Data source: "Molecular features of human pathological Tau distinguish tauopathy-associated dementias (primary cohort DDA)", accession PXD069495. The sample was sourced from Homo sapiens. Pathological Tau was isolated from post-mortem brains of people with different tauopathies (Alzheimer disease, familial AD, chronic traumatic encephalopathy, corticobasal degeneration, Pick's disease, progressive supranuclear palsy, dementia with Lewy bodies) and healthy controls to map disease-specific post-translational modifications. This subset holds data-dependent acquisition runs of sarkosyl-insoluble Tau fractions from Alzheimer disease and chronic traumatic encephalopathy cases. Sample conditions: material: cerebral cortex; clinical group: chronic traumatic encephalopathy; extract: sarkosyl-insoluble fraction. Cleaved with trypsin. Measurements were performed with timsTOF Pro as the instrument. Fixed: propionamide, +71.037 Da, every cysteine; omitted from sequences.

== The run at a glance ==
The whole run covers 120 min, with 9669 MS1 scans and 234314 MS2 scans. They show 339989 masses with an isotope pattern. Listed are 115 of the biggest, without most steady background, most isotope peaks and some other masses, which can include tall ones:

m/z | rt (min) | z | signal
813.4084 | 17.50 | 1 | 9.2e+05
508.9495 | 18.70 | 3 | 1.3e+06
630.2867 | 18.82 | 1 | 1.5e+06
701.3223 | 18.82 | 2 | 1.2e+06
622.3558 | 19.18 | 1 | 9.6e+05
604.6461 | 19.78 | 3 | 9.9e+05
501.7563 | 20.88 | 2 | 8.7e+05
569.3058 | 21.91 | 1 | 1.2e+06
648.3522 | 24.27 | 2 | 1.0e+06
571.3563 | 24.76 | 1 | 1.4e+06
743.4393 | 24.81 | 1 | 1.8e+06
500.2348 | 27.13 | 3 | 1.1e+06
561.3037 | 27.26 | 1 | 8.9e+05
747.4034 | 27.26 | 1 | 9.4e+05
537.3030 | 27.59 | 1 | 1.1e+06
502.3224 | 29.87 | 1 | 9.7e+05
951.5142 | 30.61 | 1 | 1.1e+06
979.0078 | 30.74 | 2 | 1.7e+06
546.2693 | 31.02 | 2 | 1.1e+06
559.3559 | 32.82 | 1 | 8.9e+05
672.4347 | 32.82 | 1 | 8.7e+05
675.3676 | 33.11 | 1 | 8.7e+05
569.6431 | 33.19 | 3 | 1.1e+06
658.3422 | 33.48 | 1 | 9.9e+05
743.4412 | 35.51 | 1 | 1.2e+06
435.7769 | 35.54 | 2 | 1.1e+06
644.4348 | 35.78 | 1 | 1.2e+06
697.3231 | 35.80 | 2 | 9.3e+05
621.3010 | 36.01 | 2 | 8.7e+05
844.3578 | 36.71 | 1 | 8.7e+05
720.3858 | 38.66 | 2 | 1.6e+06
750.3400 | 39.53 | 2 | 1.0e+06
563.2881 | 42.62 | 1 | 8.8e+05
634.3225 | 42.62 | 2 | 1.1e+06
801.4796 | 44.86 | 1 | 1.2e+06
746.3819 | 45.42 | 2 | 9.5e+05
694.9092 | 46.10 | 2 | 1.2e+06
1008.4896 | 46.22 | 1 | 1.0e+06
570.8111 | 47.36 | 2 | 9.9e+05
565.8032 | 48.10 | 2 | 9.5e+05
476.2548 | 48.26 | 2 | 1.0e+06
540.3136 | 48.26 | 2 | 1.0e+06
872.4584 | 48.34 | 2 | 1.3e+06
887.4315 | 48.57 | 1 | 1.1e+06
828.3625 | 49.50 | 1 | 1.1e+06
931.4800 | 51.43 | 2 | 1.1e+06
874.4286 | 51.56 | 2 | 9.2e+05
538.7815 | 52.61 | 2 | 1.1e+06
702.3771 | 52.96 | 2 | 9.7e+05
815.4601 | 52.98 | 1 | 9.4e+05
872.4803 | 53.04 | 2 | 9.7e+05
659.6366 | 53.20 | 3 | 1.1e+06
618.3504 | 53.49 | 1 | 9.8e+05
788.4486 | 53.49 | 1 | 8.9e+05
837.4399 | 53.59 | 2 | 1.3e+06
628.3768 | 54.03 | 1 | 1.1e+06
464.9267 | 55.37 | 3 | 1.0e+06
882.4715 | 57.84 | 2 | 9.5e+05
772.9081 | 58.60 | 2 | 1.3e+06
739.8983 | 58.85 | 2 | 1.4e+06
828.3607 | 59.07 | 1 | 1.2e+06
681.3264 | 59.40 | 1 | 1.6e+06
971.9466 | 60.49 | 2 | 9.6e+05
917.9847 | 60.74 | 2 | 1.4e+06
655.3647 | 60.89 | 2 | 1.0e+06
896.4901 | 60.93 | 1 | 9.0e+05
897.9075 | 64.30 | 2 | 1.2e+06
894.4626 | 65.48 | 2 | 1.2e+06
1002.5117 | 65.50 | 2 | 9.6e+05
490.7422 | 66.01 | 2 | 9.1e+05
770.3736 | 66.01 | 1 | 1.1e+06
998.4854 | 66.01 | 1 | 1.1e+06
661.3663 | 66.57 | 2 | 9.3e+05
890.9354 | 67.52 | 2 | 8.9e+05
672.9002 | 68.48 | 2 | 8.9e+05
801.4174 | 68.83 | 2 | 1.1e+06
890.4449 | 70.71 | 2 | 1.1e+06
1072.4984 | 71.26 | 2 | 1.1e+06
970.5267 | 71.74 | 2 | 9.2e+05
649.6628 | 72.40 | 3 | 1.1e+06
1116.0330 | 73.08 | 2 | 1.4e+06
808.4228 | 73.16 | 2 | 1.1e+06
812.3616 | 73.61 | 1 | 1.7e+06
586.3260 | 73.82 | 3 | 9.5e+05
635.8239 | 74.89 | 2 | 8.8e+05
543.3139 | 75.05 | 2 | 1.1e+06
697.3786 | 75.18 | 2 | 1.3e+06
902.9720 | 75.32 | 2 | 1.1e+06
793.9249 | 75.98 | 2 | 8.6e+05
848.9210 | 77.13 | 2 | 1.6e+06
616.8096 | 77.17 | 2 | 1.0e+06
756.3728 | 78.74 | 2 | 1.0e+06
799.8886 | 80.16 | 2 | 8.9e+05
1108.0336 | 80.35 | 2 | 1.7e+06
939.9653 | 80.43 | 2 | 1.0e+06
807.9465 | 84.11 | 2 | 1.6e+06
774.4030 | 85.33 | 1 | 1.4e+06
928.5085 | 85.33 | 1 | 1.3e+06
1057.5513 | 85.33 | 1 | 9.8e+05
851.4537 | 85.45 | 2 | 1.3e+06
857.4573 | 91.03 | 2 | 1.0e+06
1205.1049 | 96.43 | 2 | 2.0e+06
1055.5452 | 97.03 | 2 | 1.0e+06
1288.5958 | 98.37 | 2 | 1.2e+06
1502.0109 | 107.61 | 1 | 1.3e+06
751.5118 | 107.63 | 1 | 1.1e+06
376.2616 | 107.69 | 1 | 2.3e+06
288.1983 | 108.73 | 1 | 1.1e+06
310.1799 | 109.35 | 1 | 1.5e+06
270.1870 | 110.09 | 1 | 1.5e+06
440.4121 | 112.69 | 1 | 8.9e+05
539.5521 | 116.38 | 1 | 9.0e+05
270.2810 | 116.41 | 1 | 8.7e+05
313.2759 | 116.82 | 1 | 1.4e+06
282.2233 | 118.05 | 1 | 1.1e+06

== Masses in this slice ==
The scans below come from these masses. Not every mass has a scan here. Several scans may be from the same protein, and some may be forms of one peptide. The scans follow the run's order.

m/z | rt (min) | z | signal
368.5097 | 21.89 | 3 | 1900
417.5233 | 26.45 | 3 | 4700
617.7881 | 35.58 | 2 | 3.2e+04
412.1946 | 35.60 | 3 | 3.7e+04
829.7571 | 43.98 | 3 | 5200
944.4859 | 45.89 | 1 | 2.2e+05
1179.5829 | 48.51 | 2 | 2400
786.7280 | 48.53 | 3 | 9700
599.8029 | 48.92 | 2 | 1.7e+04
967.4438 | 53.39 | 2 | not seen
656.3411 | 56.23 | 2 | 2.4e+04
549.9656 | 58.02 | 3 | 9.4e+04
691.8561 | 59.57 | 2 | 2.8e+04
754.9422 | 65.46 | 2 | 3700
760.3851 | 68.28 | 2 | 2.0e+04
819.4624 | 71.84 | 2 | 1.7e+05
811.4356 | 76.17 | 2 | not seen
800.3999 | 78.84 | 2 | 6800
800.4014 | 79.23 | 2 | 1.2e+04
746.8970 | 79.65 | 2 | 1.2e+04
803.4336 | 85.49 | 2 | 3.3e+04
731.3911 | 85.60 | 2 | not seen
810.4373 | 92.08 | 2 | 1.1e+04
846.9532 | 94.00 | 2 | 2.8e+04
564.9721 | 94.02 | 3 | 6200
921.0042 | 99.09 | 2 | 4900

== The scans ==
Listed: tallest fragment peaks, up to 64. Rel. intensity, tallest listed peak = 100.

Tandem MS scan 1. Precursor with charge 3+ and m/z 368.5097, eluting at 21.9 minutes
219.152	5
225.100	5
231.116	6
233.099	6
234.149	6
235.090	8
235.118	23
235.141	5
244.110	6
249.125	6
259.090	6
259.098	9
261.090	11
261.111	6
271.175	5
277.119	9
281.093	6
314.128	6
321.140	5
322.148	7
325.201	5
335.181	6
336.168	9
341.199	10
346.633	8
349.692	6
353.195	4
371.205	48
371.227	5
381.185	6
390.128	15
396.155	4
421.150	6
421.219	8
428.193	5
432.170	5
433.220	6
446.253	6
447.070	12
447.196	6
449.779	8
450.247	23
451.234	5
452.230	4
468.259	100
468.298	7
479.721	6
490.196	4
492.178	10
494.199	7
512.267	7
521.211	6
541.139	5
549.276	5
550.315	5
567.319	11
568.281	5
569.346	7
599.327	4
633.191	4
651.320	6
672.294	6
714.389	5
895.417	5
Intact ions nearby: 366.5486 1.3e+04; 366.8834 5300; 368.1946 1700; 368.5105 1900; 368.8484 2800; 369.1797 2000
Top candidate: MEEFVPHSK
Estimated confidence: secure
Other contenders: none
Peak labels: y2 = 234.149, y3 = 371.205, y4 = 468.259, y5 = 567.319, y6 = 714.389, b2 = 261.090, b3 = 390.128, y3-H2O = 353.195, y4-H2O = 450.247, y4-NH3 = 451.234, a2 = 233.099, internal-HS = 225.100, internal-PH = 235.118, internal-EF-CO = 249.125, internal-EE = 259.090, internal-EF = 277.119, internal-VPHS = 421.219

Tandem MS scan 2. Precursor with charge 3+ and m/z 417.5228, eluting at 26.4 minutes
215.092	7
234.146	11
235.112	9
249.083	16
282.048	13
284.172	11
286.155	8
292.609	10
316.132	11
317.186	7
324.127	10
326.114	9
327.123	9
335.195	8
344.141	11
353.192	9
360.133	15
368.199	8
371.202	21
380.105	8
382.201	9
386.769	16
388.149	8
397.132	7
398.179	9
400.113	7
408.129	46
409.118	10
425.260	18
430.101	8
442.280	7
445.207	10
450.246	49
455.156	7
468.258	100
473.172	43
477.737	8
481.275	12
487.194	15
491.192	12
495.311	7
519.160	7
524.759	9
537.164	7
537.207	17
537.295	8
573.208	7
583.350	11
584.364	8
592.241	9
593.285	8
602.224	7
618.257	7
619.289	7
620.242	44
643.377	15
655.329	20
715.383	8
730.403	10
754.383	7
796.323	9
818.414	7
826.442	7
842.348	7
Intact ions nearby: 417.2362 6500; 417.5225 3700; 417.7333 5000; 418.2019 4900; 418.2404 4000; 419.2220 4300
Compared with scan 1, the neutral mass is about 147.04 Da heavier. Recurring here: scan 1's y2, y3 and y4. Shifted by that mass: scan 1's b2 to 408.129 (b3 here), b3 to 537.164 (b4 here).
Top candidate: M(+15.99)MEEFVPHSK
Estimated confidence: probable
Other contenders: MM(+15.99)EEFVPHSK, outside chance
Peak labels (first sequence): y2 = 234.146, y3 = 371.202, y4 = 468.258, y5++ = 284.172, b3 = 408.129, b4 = 537.164, y3-H2O = 353.192, y4-H2O = 450.246, y8-H2O++ = 477.737, b4-CH4SO = 473.172, b4-H2O = 519.160, b5-CH4SO = 620.242, internal-MEEF = 537.207

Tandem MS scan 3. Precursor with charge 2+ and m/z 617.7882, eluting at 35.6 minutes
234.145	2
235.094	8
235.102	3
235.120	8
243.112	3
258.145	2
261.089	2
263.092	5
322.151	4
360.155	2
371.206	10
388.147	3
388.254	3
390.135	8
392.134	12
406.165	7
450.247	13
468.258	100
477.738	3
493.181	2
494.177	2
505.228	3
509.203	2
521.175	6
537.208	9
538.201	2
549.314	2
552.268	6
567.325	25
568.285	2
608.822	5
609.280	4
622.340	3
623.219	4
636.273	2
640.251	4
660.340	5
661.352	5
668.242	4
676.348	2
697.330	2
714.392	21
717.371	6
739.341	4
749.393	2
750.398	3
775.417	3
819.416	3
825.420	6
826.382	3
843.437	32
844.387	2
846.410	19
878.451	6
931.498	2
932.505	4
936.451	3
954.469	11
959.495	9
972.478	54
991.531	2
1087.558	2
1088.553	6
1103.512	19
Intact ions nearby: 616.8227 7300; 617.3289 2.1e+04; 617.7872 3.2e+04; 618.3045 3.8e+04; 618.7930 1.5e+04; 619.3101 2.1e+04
Compared with scan 2, this peptide measures about 15.98 Da lighter. Shared peaks include scan 2's y2, y3 and y4. Shifted by that mass: that scan's b4 to 521.175.
Top candidate: MMEEFVPHSK
Estimated confidence: secure
Other contenders: none
Peak labels: y2 = 234.145, y3 = 371.206, y4 = 468.258, y5 = 567.325, y6 = 714.392, y7 = 843.437, y8 = 972.478, y9 = 1103.512, y9++ = 552.268, b2 = 263.092, b3 = 392.134, b4 = 521.175, b5 = 668.242, y4-H2O = 450.247, y5-H2O = 549.314, y7-H2O = 825.420, y8-H2O = 954.469, y8-H2O++ = 477.738, a2 = 235.094, a4 = 493.181, a5 = 640.251, parent-NH3++ = 609.280, internal-PH = 235.120, internal-ME = 261.089, internal-PHS = 322.151, internal-MEE = 390.135, internal-EEFV = 505.228
Likely also present: RNEFLGELQK (2+), giving y3 = 388.254, b6 = 717.371, b7 = 846.410, b8 = 959.495, b9 = 1087.558

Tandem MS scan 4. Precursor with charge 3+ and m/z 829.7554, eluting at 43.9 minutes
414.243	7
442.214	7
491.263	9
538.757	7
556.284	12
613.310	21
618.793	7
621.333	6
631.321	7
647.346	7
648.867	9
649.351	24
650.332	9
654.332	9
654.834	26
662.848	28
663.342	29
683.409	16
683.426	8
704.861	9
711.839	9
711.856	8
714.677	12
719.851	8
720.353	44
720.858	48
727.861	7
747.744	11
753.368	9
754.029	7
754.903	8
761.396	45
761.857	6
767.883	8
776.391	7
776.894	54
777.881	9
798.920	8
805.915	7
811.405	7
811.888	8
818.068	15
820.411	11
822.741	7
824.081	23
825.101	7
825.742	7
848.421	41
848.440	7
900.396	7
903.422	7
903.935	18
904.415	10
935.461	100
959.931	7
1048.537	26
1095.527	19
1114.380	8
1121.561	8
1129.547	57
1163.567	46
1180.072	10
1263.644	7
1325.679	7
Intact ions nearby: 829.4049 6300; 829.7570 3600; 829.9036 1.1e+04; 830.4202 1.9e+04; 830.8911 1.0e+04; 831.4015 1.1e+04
Top candidate: KTPVKEPN(+0.98)SENVDISSGGGVTGWK
Estimated confidence: probable
Other contenders: KTPVKEPNSEN(+0.98)VDISSGGGVTGWK, outside chance
Peak labels (first sequence): y4 = 491.263, y6 = 647.346, y8 = 761.396, y9 = 848.421, y10 = 935.461, y11 = 1048.537, y12 = 1163.567, y15++ = 753.368, y22++ = 1129.547, y23++ = 1180.072, b6 = 683.409, b10++ = 556.284, b11++ = 613.310, b12++ = 662.848, b13++ = 720.353, b14++ = 776.894, b15++ = 820.411, b12-NH3++ = 654.332, b13-NH3++ = 711.839, b14-H2O++ = 767.883, b15-H2O++ = 811.405, b15-NH3++ = 811.888, parent-NH3+++ = 824.081, b13++ 13C = 720.858

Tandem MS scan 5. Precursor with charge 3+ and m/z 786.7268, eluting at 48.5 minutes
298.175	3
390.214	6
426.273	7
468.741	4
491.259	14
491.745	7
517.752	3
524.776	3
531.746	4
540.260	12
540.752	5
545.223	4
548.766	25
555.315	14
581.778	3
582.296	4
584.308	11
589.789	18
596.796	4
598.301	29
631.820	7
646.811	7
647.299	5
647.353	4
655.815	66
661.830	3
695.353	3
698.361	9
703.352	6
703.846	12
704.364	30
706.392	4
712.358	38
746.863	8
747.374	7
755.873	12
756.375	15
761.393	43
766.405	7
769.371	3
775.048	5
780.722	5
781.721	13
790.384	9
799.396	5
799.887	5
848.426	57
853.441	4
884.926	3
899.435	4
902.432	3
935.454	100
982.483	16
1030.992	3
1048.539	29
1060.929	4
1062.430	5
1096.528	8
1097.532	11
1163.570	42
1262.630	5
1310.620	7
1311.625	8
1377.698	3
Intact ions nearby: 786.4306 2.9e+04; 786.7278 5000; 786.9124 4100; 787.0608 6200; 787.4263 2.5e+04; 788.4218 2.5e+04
Relative to scan 4, the neutral mass is about 129.09 Da lighter. Shared peaks include scan 4's y4, y6, y8, y9, y10, y11 and y12. Shifted by that mass, divided by the ion's charge: scan 4's b10++ to 491.745 (b9++ here), b11++ to 548.766 (b10++ here), b12++ to 598.301 (b11++ here), b13++ to 655.815 (b12++ here), b14++ to 712.358 (b13++ here).
Top candidate: TPVKEPNSENVDISSGGGVTGWK
Estimated confidence: secure
Other contenders: none
Peak labels: y3 = 390.214, y4 = 491.259, y6 = 647.353, y7 = 704.364, y8 = 761.393, y9 = 848.426, y10 = 935.454, y11 = 1048.539, y11++ = 524.776, y12 = 1163.570, y12++ = 582.296, y13 = 1262.630, y13++ = 631.820, y18++ = 902.432, y20++ = 1030.992, b3 = 298.175, b4 = 426.273, b5 = 555.315, b7 = 766.405, b8 = 853.441, b9 = 982.483, b9++ = 491.745, b10 = 1096.528, b10++ = 548.766, b11++ = 598.301, b12 = 1310.620, b12++ = 655.815, b13++ = 712.358, b14++ = 755.873, b15++ = 799.396, b18++ = 884.926, b10-NH3++ = 540.260, b11-NH3++ = 589.789, b12-H2O++ = 646.811, b12-NH3++ = 647.299, b13-H2O++ = 703.352, b13-NH3++ = 703.846, b14-H2O++ = 746.863, b15-H2O++ = 790.384, b22-H2O++ = 1097.532, parent-H2O+++ = 780.722, b14++ 13C = 756.375, b12 13C = 1311.625

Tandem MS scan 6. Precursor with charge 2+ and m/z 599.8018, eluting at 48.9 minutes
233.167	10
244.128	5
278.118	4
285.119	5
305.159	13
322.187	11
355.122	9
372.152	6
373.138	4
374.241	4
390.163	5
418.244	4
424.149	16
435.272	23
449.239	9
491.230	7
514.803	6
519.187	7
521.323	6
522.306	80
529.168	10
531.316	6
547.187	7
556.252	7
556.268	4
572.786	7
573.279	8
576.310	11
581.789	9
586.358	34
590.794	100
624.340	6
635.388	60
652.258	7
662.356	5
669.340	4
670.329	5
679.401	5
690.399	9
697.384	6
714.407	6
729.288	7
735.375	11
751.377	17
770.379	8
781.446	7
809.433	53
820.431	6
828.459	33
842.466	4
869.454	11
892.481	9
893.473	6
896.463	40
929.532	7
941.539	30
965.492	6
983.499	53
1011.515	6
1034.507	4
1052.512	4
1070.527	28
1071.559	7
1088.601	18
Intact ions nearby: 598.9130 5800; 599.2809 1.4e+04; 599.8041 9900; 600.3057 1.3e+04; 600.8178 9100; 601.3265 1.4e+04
Top candidate: QSSSCLSLFR
Estimated confidence: secure
Other contenders: none
Peak labels: y2 = 322.187, y3 = 435.272, y4 = 522.306, y5 = 635.388, y6 = 809.433, y7 = 896.463, y8 = 983.499, y9 = 1070.527, b4 = 390.163, y2-NH3 = 305.159, y3-NH3 = 418.244, y8-H2O = 965.492, y9-H2O = 1052.512, b3-H2O = 285.119, b4-H2O = 372.152, b4-NH3 = 373.138, b5-NH3 = 547.187, parent-H2O++ = 590.794

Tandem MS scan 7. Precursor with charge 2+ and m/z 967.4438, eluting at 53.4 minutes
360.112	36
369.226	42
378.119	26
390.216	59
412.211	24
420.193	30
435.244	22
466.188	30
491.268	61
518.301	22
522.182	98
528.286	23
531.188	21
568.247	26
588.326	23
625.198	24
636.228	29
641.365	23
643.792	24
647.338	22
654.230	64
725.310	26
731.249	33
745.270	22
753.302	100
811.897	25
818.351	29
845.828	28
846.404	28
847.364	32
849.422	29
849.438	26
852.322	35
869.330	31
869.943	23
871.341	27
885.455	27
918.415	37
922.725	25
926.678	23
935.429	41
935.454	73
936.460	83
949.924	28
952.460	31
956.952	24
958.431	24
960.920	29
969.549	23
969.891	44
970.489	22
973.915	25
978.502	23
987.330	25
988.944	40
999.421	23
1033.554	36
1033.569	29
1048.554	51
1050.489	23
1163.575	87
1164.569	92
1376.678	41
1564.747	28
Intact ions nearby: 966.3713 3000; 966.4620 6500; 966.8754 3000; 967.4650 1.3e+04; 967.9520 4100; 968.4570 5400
Relative to scan 4, this peptide measures about 553.37 Da lighter. Shared peaks include scan 4's y4, y6, y10, y11 and y12.
Top candidate: EPN(+0.98)SENVDISSGGGVTGWK
Estimated confidence: favoured
Other contenders: none
Peak labels: y3 = 390.216, y4 = 491.268, y6 = 647.338, y10 = 935.454, y11 = 1048.554, y12 = 1163.575, y14 = 1376.678, b9 = 999.421, y10-NH3 = 918.415, b6-H2O = 654.230, b7-H2O = 753.302, b8-NH3 = 869.330, parent-H2O++ = 958.431, y10 13C = 936.460, y12 13C = 1164.569

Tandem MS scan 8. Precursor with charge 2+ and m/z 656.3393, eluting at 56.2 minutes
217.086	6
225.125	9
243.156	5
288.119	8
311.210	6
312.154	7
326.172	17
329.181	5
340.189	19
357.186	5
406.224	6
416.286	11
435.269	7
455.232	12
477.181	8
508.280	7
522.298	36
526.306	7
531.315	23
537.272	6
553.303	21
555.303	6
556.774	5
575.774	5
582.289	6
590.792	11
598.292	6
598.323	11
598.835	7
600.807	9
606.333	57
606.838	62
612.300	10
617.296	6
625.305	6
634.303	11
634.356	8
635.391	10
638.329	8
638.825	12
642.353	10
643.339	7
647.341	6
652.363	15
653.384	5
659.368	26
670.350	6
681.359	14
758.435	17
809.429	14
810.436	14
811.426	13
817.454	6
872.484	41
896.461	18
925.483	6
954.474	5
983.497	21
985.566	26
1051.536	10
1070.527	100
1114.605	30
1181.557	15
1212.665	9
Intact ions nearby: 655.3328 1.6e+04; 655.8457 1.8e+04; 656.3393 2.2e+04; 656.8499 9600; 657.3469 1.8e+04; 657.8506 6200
Compared with scan 6, the neutral mass is about 113.08 Da heavier. The peaks in common include that scan's y3, y4, y5, y6, y7, y8 and y9.
Top candidate: LQSSSCLSLFR
Estimated confidence: secure
Other contenders: none
Peak labels: y3 = 435.269, y4 = 522.298, y5 = 635.391, y6 = 809.429, y7 = 896.461, y8 = 983.497, y9 = 1070.527, b3 = 329.181, y10-NH3 = 1181.557, y10-H2O++ = 590.792, b2-NH3 = 225.125, b3-NH3 = 312.154, y6 13C = 810.436

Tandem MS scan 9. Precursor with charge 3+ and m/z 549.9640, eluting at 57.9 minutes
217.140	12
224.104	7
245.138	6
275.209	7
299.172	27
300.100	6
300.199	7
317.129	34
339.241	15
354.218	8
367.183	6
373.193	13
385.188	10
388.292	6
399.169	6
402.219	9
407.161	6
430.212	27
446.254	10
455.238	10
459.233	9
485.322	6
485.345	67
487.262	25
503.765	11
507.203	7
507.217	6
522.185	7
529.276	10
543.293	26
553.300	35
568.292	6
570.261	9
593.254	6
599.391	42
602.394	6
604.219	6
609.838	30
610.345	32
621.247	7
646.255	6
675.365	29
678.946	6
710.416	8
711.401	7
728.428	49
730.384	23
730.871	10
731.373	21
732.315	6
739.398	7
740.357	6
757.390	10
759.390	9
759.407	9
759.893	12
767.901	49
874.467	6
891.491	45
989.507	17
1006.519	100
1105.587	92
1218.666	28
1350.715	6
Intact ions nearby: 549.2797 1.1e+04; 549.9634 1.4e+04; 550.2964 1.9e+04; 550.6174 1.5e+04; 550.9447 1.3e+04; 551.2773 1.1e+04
Top candidate: LGQMIVDYENPLKK
Estimated confidence: secure
Other contenders: none
Peak labels: y2 = 275.209, y3 = 388.292, y4 = 485.345, y5 = 599.391, y5++ = 300.199, y6 = 728.428, y7 = 891.491, y7++ = 446.254, y8 = 1006.519, y8++ = 503.765, y9 = 1105.587, y9++ = 553.300, y10 = 1218.666, y10++ = 609.838, y11++ = 675.365, y12++ = 739.398, y13++ = 767.901, b3 = 299.172, b4 = 430.212, b5 = 543.293, b7 = 757.390, y6-H2O = 710.416, y6-NH3 = 711.401, y7-NH3 = 874.467, y8-NH3 = 989.507, y12-H2O++ = 730.384, y12-NH3++ = 730.871, y13-NH3++ = 759.390, b7-NH3 = 740.357, a4 = 402.219, internal-GQM = 317.129, internal-PLK = 339.241, internal-QMI = 373.193, internal-DYEN = 522.185, y10++ 13C = 610.345, y13-NH3++ 13C = 759.893

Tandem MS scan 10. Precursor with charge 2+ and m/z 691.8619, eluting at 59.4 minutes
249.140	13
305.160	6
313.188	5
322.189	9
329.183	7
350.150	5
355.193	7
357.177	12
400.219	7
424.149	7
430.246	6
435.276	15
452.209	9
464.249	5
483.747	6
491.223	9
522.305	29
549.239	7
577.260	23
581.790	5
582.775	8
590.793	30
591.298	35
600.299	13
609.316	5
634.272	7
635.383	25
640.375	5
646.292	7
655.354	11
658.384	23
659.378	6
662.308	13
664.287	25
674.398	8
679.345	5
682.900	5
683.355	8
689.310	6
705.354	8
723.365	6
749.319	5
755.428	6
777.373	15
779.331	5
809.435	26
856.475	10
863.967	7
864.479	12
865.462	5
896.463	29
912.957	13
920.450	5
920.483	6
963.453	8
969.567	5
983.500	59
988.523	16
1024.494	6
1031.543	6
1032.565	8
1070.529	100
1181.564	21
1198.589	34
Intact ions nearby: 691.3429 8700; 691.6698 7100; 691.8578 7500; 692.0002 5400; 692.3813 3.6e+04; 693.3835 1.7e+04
Against scan 8, the neutral mass is about 71.05 Da heavier. Shared peaks include that scan's y3, y4, y5, y6, y7, y8 and y9. Shifted by that mass: scan 8's b3 to 400.219 (b4 here).
Top candidate: ALQSSSCLSLFR
Estimated confidence: secure
Other contenders: none
Peak labels: y2 = 322.189, y3 = 435.276, y4 = 522.305, y5 = 635.383, y6 = 809.435, y7 = 896.463, y8 = 983.500, y9 = 1070.529, y10 = 1198.589, b3 = 313.188, b4 = 400.219, y2-NH3 = 305.160, y8-NH3++ = 483.747, y10-NH3 = 1181.564, y10-H2O++ = 590.793, parent-NH3++ = 683.355, internal-LQS = 329.183, y10-H2O++ 13C = 591.298

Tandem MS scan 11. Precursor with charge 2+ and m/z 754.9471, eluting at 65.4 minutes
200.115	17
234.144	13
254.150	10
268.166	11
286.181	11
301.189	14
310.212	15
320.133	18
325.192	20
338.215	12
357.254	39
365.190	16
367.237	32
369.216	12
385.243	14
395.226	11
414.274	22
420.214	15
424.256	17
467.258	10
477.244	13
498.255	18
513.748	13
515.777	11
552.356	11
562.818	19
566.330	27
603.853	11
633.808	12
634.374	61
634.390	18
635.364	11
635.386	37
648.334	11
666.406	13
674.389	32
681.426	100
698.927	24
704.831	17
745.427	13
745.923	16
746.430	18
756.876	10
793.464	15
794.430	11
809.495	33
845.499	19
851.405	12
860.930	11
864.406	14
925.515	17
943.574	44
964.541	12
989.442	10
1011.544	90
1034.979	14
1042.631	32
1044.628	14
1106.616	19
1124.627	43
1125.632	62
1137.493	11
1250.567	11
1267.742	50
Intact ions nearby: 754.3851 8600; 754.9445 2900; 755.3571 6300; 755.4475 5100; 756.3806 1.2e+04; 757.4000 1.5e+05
Top candidate: LATVLSDQPGLLGPK
Estimated confidence: secure
Other contenders: none
Peak labels: y3 = 301.189, y4 = 414.274, y7 = 681.426, y8 = 809.495, y10 = 1011.544, y11 = 1124.627, y11++ = 562.818, b3 = 286.181, b4 = 385.243, b9 = 925.515, y11-H2O = 1106.616, b3-H2O = 268.166, b4-H2O = 367.237, parent-H2O++ = 745.923, parent-NH3++ = 746.430

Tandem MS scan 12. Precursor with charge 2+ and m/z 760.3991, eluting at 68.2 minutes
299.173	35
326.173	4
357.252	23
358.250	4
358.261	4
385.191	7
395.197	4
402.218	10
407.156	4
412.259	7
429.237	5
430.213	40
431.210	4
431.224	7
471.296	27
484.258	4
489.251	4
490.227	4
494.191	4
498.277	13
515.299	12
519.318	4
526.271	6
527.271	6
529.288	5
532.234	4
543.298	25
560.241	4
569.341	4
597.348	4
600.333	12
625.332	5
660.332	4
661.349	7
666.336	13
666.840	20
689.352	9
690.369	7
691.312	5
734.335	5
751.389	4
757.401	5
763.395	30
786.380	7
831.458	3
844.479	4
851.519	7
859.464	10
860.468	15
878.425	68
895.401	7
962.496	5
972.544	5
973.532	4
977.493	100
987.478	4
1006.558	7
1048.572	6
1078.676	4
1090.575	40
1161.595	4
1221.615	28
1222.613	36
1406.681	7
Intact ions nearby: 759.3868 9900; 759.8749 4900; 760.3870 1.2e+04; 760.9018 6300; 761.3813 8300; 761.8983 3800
Compared with scan 9, the neutral mass is about 128.09 Da lighter. Shared peaks include scan 9's b3, b4, b5 and b7. Moved by the same mass: scan 9's y4 to 357.252 (y3 here), y5 to 471.296 (y4 here), y6 to 600.333 (y5 here), y7 to 763.395 (y6 here), y8 to 878.425 (y7 here).
Top candidate: LGQMIVDYENPLK
Estimated confidence: secure
Other contenders: none
Peak labels: y3 = 357.252, y4 = 471.296, y5 = 600.333, y6 = 763.395, y7 = 878.425, y8 = 977.493, y8++ = 489.251, y9 = 1090.575, y10 = 1221.615, y12 = 1406.681, b3 = 299.173, b4 = 430.213, b5 = 543.298, b7 = 757.401, y7-NH3++ = 431.210, y11-H2O++ = 666.336, y11-NH3++ = 666.840, b5-NH3 = 526.271, b6-NH3 = 625.332, a4 = 402.218, a5 = 515.299, parent-H2O++ = 751.389, internal-YEN = 407.156, y10 13C = 1222.613

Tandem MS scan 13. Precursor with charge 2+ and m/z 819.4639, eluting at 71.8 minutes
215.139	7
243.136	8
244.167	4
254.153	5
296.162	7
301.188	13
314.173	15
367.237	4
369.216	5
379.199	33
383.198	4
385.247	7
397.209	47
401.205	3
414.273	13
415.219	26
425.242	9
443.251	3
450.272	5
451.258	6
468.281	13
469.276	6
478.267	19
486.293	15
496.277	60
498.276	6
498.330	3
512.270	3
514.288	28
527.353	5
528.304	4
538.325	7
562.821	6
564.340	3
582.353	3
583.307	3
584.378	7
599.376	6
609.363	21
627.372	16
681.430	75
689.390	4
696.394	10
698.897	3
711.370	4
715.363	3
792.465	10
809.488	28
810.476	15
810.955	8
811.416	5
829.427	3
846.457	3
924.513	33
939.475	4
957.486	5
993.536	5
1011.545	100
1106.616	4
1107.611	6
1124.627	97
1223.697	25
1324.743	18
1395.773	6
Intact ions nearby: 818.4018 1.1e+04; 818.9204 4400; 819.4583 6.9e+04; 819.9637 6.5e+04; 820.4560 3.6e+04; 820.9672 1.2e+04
Against scan 11, this peptide measures about 129.03 Da heavier. The peaks in common include scan 11's y3, y4, y7, y8, y10, y11 and y11++. Moved by the same mass: scan 11's b3 to 415.219 (b4 here), b4 to 514.288 (b5 here).
Top candidate: ELATVLSDQPGLLGPK
Estimated confidence: secure
Other contenders: none
Peak labels: y2 = 244.167, y3 = 301.188, y4 = 414.273, y5 = 527.353, y6 = 584.378, y7 = 681.430, y8 = 809.488, y9 = 924.513, y10 = 1011.545, y11 = 1124.627, y11++ = 562.821, y12 = 1223.697, y13 = 1324.743, y14 = 1395.773, b2 = 243.136, b3 = 314.173, b4 = 415.219, b5 = 514.288, b6 = 627.372, b8 = 829.427, b9 = 957.486, y8-NH3 = 792.465, y10-H2O = 993.536, y11-H2O = 1106.616, y11-NH3 = 1107.611, y14-H2O++ = 689.390, b3-H2O = 296.162, b4-H2O = 397.209, b5-H2O = 496.277, b6-H2O = 609.363, b7-H2O = 696.394, b8-H2O = 811.416, b9-H2O = 939.475, a2 = 215.139, a5 = 486.293, a6 = 599.376, parent-NH3++ = 810.955, internal-LATV = 385.247

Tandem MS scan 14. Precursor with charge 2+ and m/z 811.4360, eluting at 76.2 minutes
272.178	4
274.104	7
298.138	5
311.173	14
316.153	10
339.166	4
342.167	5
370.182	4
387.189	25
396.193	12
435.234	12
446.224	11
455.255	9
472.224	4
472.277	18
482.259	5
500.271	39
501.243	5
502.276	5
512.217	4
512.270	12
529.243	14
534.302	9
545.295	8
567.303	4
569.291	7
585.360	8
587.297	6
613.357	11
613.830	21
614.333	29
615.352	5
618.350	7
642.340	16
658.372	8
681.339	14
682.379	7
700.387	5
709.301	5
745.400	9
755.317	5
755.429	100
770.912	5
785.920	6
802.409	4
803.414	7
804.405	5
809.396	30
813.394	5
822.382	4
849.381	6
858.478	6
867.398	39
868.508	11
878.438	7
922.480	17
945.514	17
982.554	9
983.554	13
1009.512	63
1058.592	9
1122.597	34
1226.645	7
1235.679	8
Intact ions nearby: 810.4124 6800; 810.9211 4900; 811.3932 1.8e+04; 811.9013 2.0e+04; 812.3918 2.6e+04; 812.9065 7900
Top candidate: LSDALISLQM(+15.99)VYPR
Estimated confidence: secure
Other contenders: none
Peak labels: y3 = 435.234, y4 = 534.302, y5 = 681.339, y6 = 809.396, y7 = 922.480, y8 = 1009.512, y9 = 1122.597, y10 = 1235.679, y10++ = 618.350, b3 = 316.153, b4 = 387.189, b5 = 500.271, b6 = 613.357, b7 = 700.387, y6-CH4SO = 745.400, y7-CH4SO = 858.478, y8-CH4SO = 945.514, y9-CH4SO = 1058.592, b3-H2O = 298.138, b5-H2O = 482.259, b7-H2O = 682.379, a5 = 472.277, a6 = 585.360, internal-SDA = 274.104

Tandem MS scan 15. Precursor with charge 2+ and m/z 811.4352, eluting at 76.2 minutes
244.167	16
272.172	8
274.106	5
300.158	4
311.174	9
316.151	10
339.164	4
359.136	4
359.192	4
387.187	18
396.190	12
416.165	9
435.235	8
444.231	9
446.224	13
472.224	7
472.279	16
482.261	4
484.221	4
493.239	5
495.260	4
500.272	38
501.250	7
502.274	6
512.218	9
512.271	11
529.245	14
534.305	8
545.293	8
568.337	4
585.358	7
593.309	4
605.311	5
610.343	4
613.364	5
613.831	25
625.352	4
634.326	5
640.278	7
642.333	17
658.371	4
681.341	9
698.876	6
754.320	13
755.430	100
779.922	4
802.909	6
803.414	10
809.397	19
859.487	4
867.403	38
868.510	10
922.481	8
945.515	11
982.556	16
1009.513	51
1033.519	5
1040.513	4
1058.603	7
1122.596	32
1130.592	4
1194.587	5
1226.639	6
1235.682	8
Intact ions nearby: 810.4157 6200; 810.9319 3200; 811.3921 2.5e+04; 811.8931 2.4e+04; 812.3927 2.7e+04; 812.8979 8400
Same precursor as scan 14 and at about the same time. The peaks in common include scan 14's y3, y4, y5, y6, y7, y8, y9 and y10.
Top candidate: LSDALISLQM(+15.99)VYPR
Estimated confidence: secure
Other contenders: none
Peak labels: y2 = 272.172, y3 = 435.235, y4 = 534.305, y5 = 681.341, y6 = 809.397, y7 = 922.481, y8 = 1009.513, y9 = 1122.596, y10 = 1235.682, b3 = 316.151, b4 = 387.187, b5 = 500.272, y8-CH4SO = 945.515, y9-CH4SO = 1058.603, b5-H2O = 482.261, a4 = 359.192, a5 = 472.279, internal-SDA = 274.106, internal-DAL = 300.158

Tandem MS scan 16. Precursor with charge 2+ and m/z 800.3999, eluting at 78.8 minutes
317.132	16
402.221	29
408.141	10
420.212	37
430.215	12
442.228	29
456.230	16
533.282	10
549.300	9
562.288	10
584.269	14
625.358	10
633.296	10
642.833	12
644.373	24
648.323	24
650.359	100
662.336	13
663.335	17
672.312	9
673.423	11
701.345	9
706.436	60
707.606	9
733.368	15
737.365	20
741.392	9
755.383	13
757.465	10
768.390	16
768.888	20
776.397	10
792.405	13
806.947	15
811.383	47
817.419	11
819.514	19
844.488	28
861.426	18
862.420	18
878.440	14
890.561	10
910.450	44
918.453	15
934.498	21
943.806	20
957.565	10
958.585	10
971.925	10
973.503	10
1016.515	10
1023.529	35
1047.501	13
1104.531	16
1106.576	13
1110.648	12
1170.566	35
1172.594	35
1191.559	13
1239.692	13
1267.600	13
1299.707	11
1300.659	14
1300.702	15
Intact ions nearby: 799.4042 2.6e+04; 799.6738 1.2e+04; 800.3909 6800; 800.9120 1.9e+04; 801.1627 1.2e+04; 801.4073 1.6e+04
Top candidate: GAMGIM(+15.99)LVYDITN(+0.98)GK
Estimated confidence: probable
Other contenders: none
Peak labels: y4 = 420.212, y5 = 533.282, y6 = 648.323, y7 = 811.383, y8 = 910.450, y9 = 1023.529, y10 = 1170.566, b4 = 317.132, b5 = 430.215, y10-CH4SO = 1106.576, y12-NH3++ = 662.336, b7-H2O = 672.312, parent-CH4SO++ = 768.390, parent-CH4SO++ 13C = 768.888

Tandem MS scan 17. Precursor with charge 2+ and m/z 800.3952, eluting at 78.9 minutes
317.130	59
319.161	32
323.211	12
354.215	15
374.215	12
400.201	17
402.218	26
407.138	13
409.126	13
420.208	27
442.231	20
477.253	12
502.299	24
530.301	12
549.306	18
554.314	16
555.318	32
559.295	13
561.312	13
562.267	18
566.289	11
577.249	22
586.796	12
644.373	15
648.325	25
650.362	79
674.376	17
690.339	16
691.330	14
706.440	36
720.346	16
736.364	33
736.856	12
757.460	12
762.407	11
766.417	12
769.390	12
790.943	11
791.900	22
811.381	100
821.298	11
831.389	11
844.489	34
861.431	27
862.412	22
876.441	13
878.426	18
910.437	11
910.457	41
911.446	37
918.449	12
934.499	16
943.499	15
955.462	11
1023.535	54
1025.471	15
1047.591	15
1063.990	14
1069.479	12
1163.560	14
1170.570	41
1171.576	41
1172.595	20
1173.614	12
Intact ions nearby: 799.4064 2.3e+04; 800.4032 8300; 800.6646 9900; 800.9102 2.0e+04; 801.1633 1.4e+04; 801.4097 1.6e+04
The same precursor as scan 16 and at about the same time. Shared peaks include scan 16's b4, y4, y6, y7, y8, y9 and y10.
Top candidate: GAMGIM(+15.99)LVYDITN(+0.98)GK
Estimated confidence: probable
Other contenders: none
Peak labels: y3 = 319.161, y4 = 420.208, y6 = 648.325, y7 = 811.381, y8 = 910.457, y9 = 1023.535, y10 = 1170.570, y13++ = 736.364, b4 = 317.130, b6 = 577.249, b7 = 690.339, y10 13C = 1171.576

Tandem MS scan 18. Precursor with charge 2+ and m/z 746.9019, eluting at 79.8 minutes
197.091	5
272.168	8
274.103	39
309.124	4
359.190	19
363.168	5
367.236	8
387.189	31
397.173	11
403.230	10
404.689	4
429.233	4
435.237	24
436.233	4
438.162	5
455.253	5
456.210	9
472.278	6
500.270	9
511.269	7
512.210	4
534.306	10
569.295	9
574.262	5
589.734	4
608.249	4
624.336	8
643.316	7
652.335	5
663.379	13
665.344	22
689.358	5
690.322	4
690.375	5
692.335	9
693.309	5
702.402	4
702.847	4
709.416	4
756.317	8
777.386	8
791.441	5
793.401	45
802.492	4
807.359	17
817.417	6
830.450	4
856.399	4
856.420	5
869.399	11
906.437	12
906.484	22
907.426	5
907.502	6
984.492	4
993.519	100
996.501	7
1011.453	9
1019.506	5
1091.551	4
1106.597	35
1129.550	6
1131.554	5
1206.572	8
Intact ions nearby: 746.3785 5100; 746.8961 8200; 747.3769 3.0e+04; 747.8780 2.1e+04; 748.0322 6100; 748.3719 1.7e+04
Compared with scan 15, this peptide measures about 129.07 Da lighter. Shared peaks include that scan's y2, y3 and y4. Shifted by that mass: scan 15's y7 to 793.401 (y6 here), y9 to 993.519 (y8 here), y10 to 1106.597 (y9 here).
Top candidate: SDALISLQMVYPR
Estimated confidence: secure
Other contenders: none
Peak labels: y2 = 272.168, y3 = 435.237, y4 = 534.306, y5 = 665.344, y6 = 793.401, y7 = 906.484, y8 = 993.519, y9 = 1106.597, b3 = 274.103, b4 = 387.189, b5 = 500.270, b6-H2O = 569.295, a4 = 359.190, a5 = 472.278

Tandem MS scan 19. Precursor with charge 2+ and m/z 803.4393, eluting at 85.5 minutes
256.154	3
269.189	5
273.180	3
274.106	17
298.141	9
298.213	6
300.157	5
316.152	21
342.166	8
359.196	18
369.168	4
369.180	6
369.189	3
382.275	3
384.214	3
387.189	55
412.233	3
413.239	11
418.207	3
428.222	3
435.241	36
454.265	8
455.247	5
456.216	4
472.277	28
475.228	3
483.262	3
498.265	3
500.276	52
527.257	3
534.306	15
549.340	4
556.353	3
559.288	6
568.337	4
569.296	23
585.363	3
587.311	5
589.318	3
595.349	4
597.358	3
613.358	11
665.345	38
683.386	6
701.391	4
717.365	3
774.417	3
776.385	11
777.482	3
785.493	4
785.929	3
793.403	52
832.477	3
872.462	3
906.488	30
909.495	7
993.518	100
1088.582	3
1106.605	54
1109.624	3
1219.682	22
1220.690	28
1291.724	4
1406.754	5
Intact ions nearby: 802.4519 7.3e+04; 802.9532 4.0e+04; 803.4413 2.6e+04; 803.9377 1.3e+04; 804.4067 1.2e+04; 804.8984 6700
Compared with scan 15, the neutral mass is about 15.99 Da lighter. Recurring here: scan 15's b3, b4, b5, y3 and y4. Moved by the same mass: that scan's y5 to 665.345, y6 to 793.403, y7 to 906.488, y8 to 993.518, y9 to 1106.605.
Top candidate: LSDALISLQMVYPR
Estimated confidence: secure
Other contenders: none
Peak labels: y3 = 435.241, y4 = 534.306, y5 = 665.345, y6 = 793.403, y7 = 906.488, y8 = 993.518, y9 = 1106.605, y10 = 1219.682, b3 = 316.152, b4 = 387.189, b5 = 500.276, b6 = 613.358, y3-NH3 = 418.207, y6-NH3 = 776.385, y9-H2O = 1088.582, b3-H2O = 298.141, b4-H2O = 369.180, b6-H2O = 595.349, a4 = 359.196, a5 = 472.277, a6 = 585.363, internal-SDA = 274.106, internal-ALI = 298.213, internal-DAL = 300.157, internal-DALI = 413.239, y10 13C = 1220.690

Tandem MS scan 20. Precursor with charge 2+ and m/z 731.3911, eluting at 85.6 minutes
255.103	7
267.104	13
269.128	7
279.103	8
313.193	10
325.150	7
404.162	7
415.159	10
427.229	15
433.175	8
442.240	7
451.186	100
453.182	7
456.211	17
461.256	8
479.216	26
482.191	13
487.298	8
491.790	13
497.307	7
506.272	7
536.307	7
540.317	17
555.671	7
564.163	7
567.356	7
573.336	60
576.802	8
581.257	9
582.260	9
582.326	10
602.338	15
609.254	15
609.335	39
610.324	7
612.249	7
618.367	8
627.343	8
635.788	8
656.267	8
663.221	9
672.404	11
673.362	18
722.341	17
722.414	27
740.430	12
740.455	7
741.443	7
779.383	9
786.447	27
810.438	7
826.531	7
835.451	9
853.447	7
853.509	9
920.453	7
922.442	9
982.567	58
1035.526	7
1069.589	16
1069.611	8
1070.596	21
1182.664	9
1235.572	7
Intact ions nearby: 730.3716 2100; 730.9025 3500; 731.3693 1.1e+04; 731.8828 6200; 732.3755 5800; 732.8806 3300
Top candidate: NAQLLSLISAPSTM(+15.99)
Estimated confidence: secure
Other contenders: none
Peak labels: y2 = 267.104, y4 = 451.186, y6 = 609.254, y7 = 722.341, y9 = 922.442, y10 = 1035.526, b4 = 427.229, b5 = 540.317, b6 = 627.343, b7 = 740.430, b8 = 853.509, y4-H2O = 433.175, b6-H2O = 609.335, b6-NH3 = 610.324, b7-H2O = 722.414

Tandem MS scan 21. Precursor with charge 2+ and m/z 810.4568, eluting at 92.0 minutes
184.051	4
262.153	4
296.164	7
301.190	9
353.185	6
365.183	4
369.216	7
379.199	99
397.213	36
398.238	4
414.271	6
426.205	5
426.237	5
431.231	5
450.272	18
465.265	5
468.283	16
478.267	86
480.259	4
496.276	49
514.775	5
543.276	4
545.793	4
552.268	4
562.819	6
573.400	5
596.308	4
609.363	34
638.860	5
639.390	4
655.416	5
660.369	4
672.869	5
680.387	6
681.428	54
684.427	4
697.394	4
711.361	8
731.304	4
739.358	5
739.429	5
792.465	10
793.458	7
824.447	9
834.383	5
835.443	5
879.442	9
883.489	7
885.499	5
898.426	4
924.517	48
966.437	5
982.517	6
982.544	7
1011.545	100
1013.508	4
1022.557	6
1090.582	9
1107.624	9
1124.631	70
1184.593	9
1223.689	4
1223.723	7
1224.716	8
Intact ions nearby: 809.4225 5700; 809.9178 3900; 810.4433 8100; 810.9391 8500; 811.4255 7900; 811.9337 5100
Compared with scan 13, the neutral mass is about 18.01 Da lighter. Shared peaks include that scan's y3, y4, y7, y9, y10, y11, y11++ and y12. Moved by the same mass: scan 13's b3 to 296.164, b4 to 397.213, b5 to 496.276, b6 to 609.363.
Top candidate: (-18.01)-ELATVLSDQPGLLGPK
Estimated confidence: favoured
Other contenders: none
Peak labels: y3 = 301.190, y4 = 414.271, y7 = 681.428, y9 = 924.517, y10 = 1011.545, y11 = 1124.631, y11++ = 562.819, y12 = 1223.689, b3 = 296.164, b4 = 397.213, b5 = 496.276, b6 = 609.363, y8-NH3 = 792.465, b4-H2O = 379.199, b5-H2O = 478.267, a4 = 369.216, a5 = 468.283

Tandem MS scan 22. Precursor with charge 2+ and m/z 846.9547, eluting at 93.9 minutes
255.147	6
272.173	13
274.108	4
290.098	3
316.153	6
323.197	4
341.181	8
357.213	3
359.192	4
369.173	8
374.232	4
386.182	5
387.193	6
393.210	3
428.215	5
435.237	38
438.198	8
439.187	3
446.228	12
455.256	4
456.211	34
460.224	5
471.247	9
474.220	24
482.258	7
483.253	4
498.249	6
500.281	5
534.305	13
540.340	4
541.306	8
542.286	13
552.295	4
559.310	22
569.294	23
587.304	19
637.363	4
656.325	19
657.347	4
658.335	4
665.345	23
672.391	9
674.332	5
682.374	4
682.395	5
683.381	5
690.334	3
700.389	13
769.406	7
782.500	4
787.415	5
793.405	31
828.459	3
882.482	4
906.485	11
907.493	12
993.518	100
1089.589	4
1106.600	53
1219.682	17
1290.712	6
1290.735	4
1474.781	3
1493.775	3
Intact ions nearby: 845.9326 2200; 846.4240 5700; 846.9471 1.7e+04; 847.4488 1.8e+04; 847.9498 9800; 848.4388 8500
Compared with scan 19, the neutral mass is about 87.03 Da heavier. Shared peaks include that scan's y3, y4, y5, y6, y7, y8, y9 and y10. Moved by the same mass: scan 19's b4 to 474.220 (b5 here), b5 to 587.304 (b6 here), b6 to 700.389 (b7 here).
Top candidate: SLSDALISLQMVYPR
Estimated confidence: secure
Other contenders: none
Peak labels: y2 = 272.173, y3 = 435.237, y4 = 534.305, y5 = 665.345, y6 = 793.405, y7 = 906.485, y8 = 993.518, y9 = 1106.600, y10 = 1219.682, y11 = 1290.712, b5 = 474.220, b6 = 587.304, b7 = 700.389, b8 = 787.415, y2-NH3 = 255.147, y9-NH3 = 1089.589, y11-NH3++ = 637.363, y13-H2O = 1474.781, b5-H2O = 456.211, b6-H2O = 569.294, b7-H2O = 682.374, b8-H2O = 769.406, b9-H2O = 882.482, a5 = 446.228, a6 = 559.310, a7 = 672.391, internal-LSD = 316.153, internal-SLQM = 460.224, y7 13C = 907.493

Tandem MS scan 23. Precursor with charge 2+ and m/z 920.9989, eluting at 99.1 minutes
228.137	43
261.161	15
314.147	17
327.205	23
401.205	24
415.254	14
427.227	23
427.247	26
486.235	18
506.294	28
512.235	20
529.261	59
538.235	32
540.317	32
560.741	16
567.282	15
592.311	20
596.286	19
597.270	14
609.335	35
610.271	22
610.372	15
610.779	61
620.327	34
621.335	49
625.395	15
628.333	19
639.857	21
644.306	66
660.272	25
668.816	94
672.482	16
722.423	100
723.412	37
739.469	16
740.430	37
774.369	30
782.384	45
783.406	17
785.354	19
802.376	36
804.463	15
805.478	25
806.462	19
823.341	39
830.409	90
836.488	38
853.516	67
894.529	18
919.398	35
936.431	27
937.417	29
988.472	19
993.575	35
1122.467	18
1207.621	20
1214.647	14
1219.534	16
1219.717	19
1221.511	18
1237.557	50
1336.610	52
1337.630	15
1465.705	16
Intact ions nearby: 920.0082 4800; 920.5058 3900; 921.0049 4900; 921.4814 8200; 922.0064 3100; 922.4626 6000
Against scan 20, the neutral mass is about 379.22 Da heavier. Shared peaks include scan 20's b4, b5, b7 and b8. Moved by the same mass: scan 20's y4 to 830.409 (y8 here), y6 to 988.472 (y10 here).
Top candidate: NAQLLSLISAPSTMLNPA
Estimated confidence: probable
Other contenders: none
Peak labels: y8 = 830.409, y10 = 988.472, y12 = 1214.647, b3 = 314.147, b4 = 427.227, b5 = 540.317, b7 = 740.430, b8 = 853.516, b6-H2O = 609.335, b7-H2O = 722.423, b8-NH3 = 836.488, b10-H2O = 993.575, internal-PSTMLN = 644.306

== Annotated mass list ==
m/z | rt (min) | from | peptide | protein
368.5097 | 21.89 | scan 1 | MEEFVPHSK | NCKAP1
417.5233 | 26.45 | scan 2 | M(+15.99)MEEFVPHSK (site uncertain) | NCKAP1
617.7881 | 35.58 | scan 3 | MMEEFVPHSK | NCKAP1
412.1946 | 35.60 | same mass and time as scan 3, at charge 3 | MMEEFVPHSK | NCKAP1
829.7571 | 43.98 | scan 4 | KTPVKEPN(+0.98)SENVDISSGGGVTGWK (site uncertain) | RAB10
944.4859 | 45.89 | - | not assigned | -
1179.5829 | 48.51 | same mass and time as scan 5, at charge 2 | TPVKEPNSENVDISSGGGVTGWK | RAB10
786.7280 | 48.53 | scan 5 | TPVKEPNSENVDISSGGGVTGWK | RAB10
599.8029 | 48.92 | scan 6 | QSSSCLSLFR | NCKAP1
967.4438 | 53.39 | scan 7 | EPN(+0.98)SENVDISSGGGVTGWK (uncertain) | RAB10, if the peptide is right
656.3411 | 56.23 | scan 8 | LQSSSCLSLFR | NCKAP1
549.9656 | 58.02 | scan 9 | LGQMIVDYENPLKK | NCKAP1
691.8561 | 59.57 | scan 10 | ALQSSSCLSLFR | NCKAP1
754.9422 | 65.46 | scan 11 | LATVLSDQPGLLGPK | NCKAP1
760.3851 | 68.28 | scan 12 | LGQMIVDYENPLK | NCKAP1
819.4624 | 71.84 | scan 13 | ELATVLSDQPGLLGPK | NCKAP1
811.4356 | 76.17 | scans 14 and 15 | LSDALISLQM(+15.99)VYPR | NCKAP1
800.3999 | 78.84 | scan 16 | GAMGIM(+15.99)LVYDITN(+0.98)GK | RAB10
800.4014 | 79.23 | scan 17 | GAMGIM(+15.99)LVYDITN(+0.98)GK | RAB10
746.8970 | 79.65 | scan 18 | SDALISLQMVYPR | NCKAP1
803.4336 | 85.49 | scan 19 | LSDALISLQMVYPR | NCKAP1
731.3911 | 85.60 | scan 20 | NAQLLSLISAPSTM(+15.99) | NCKAP1
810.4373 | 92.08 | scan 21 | (-18.01)-ELATVLSDQPGLLGPK (uncertain) | NCKAP1, if the peptide is right
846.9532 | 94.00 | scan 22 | SLSDALISLQMVYPR | NCKAP1
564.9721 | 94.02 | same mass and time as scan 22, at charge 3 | SLSDALISLQMVYPR | NCKAP1
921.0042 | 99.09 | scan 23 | NAQLLSLISAPSTMLNPA | NCKAP1

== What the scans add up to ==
- Scans 1, 2, 3, 6, 8, 9, 10, 11, 12, 13, 14, 15, 18, 19, 20, 22 and 23: 14 peptides of Nck-associated protein 1 (NCKAP1, Q9Y2A7). These scans cover residues 178-216, 226-243, 286-297 and 352-367 of its 1128 residues. Scan 21 may belong here too.
- Scans 4, 5, 16 and 17: 3 peptides of Ras-related protein Rab-10 (RAB10, P61026). These scans cover residues 81-95 and 173-196 of its 200 residues. Scan 7 may belong here too.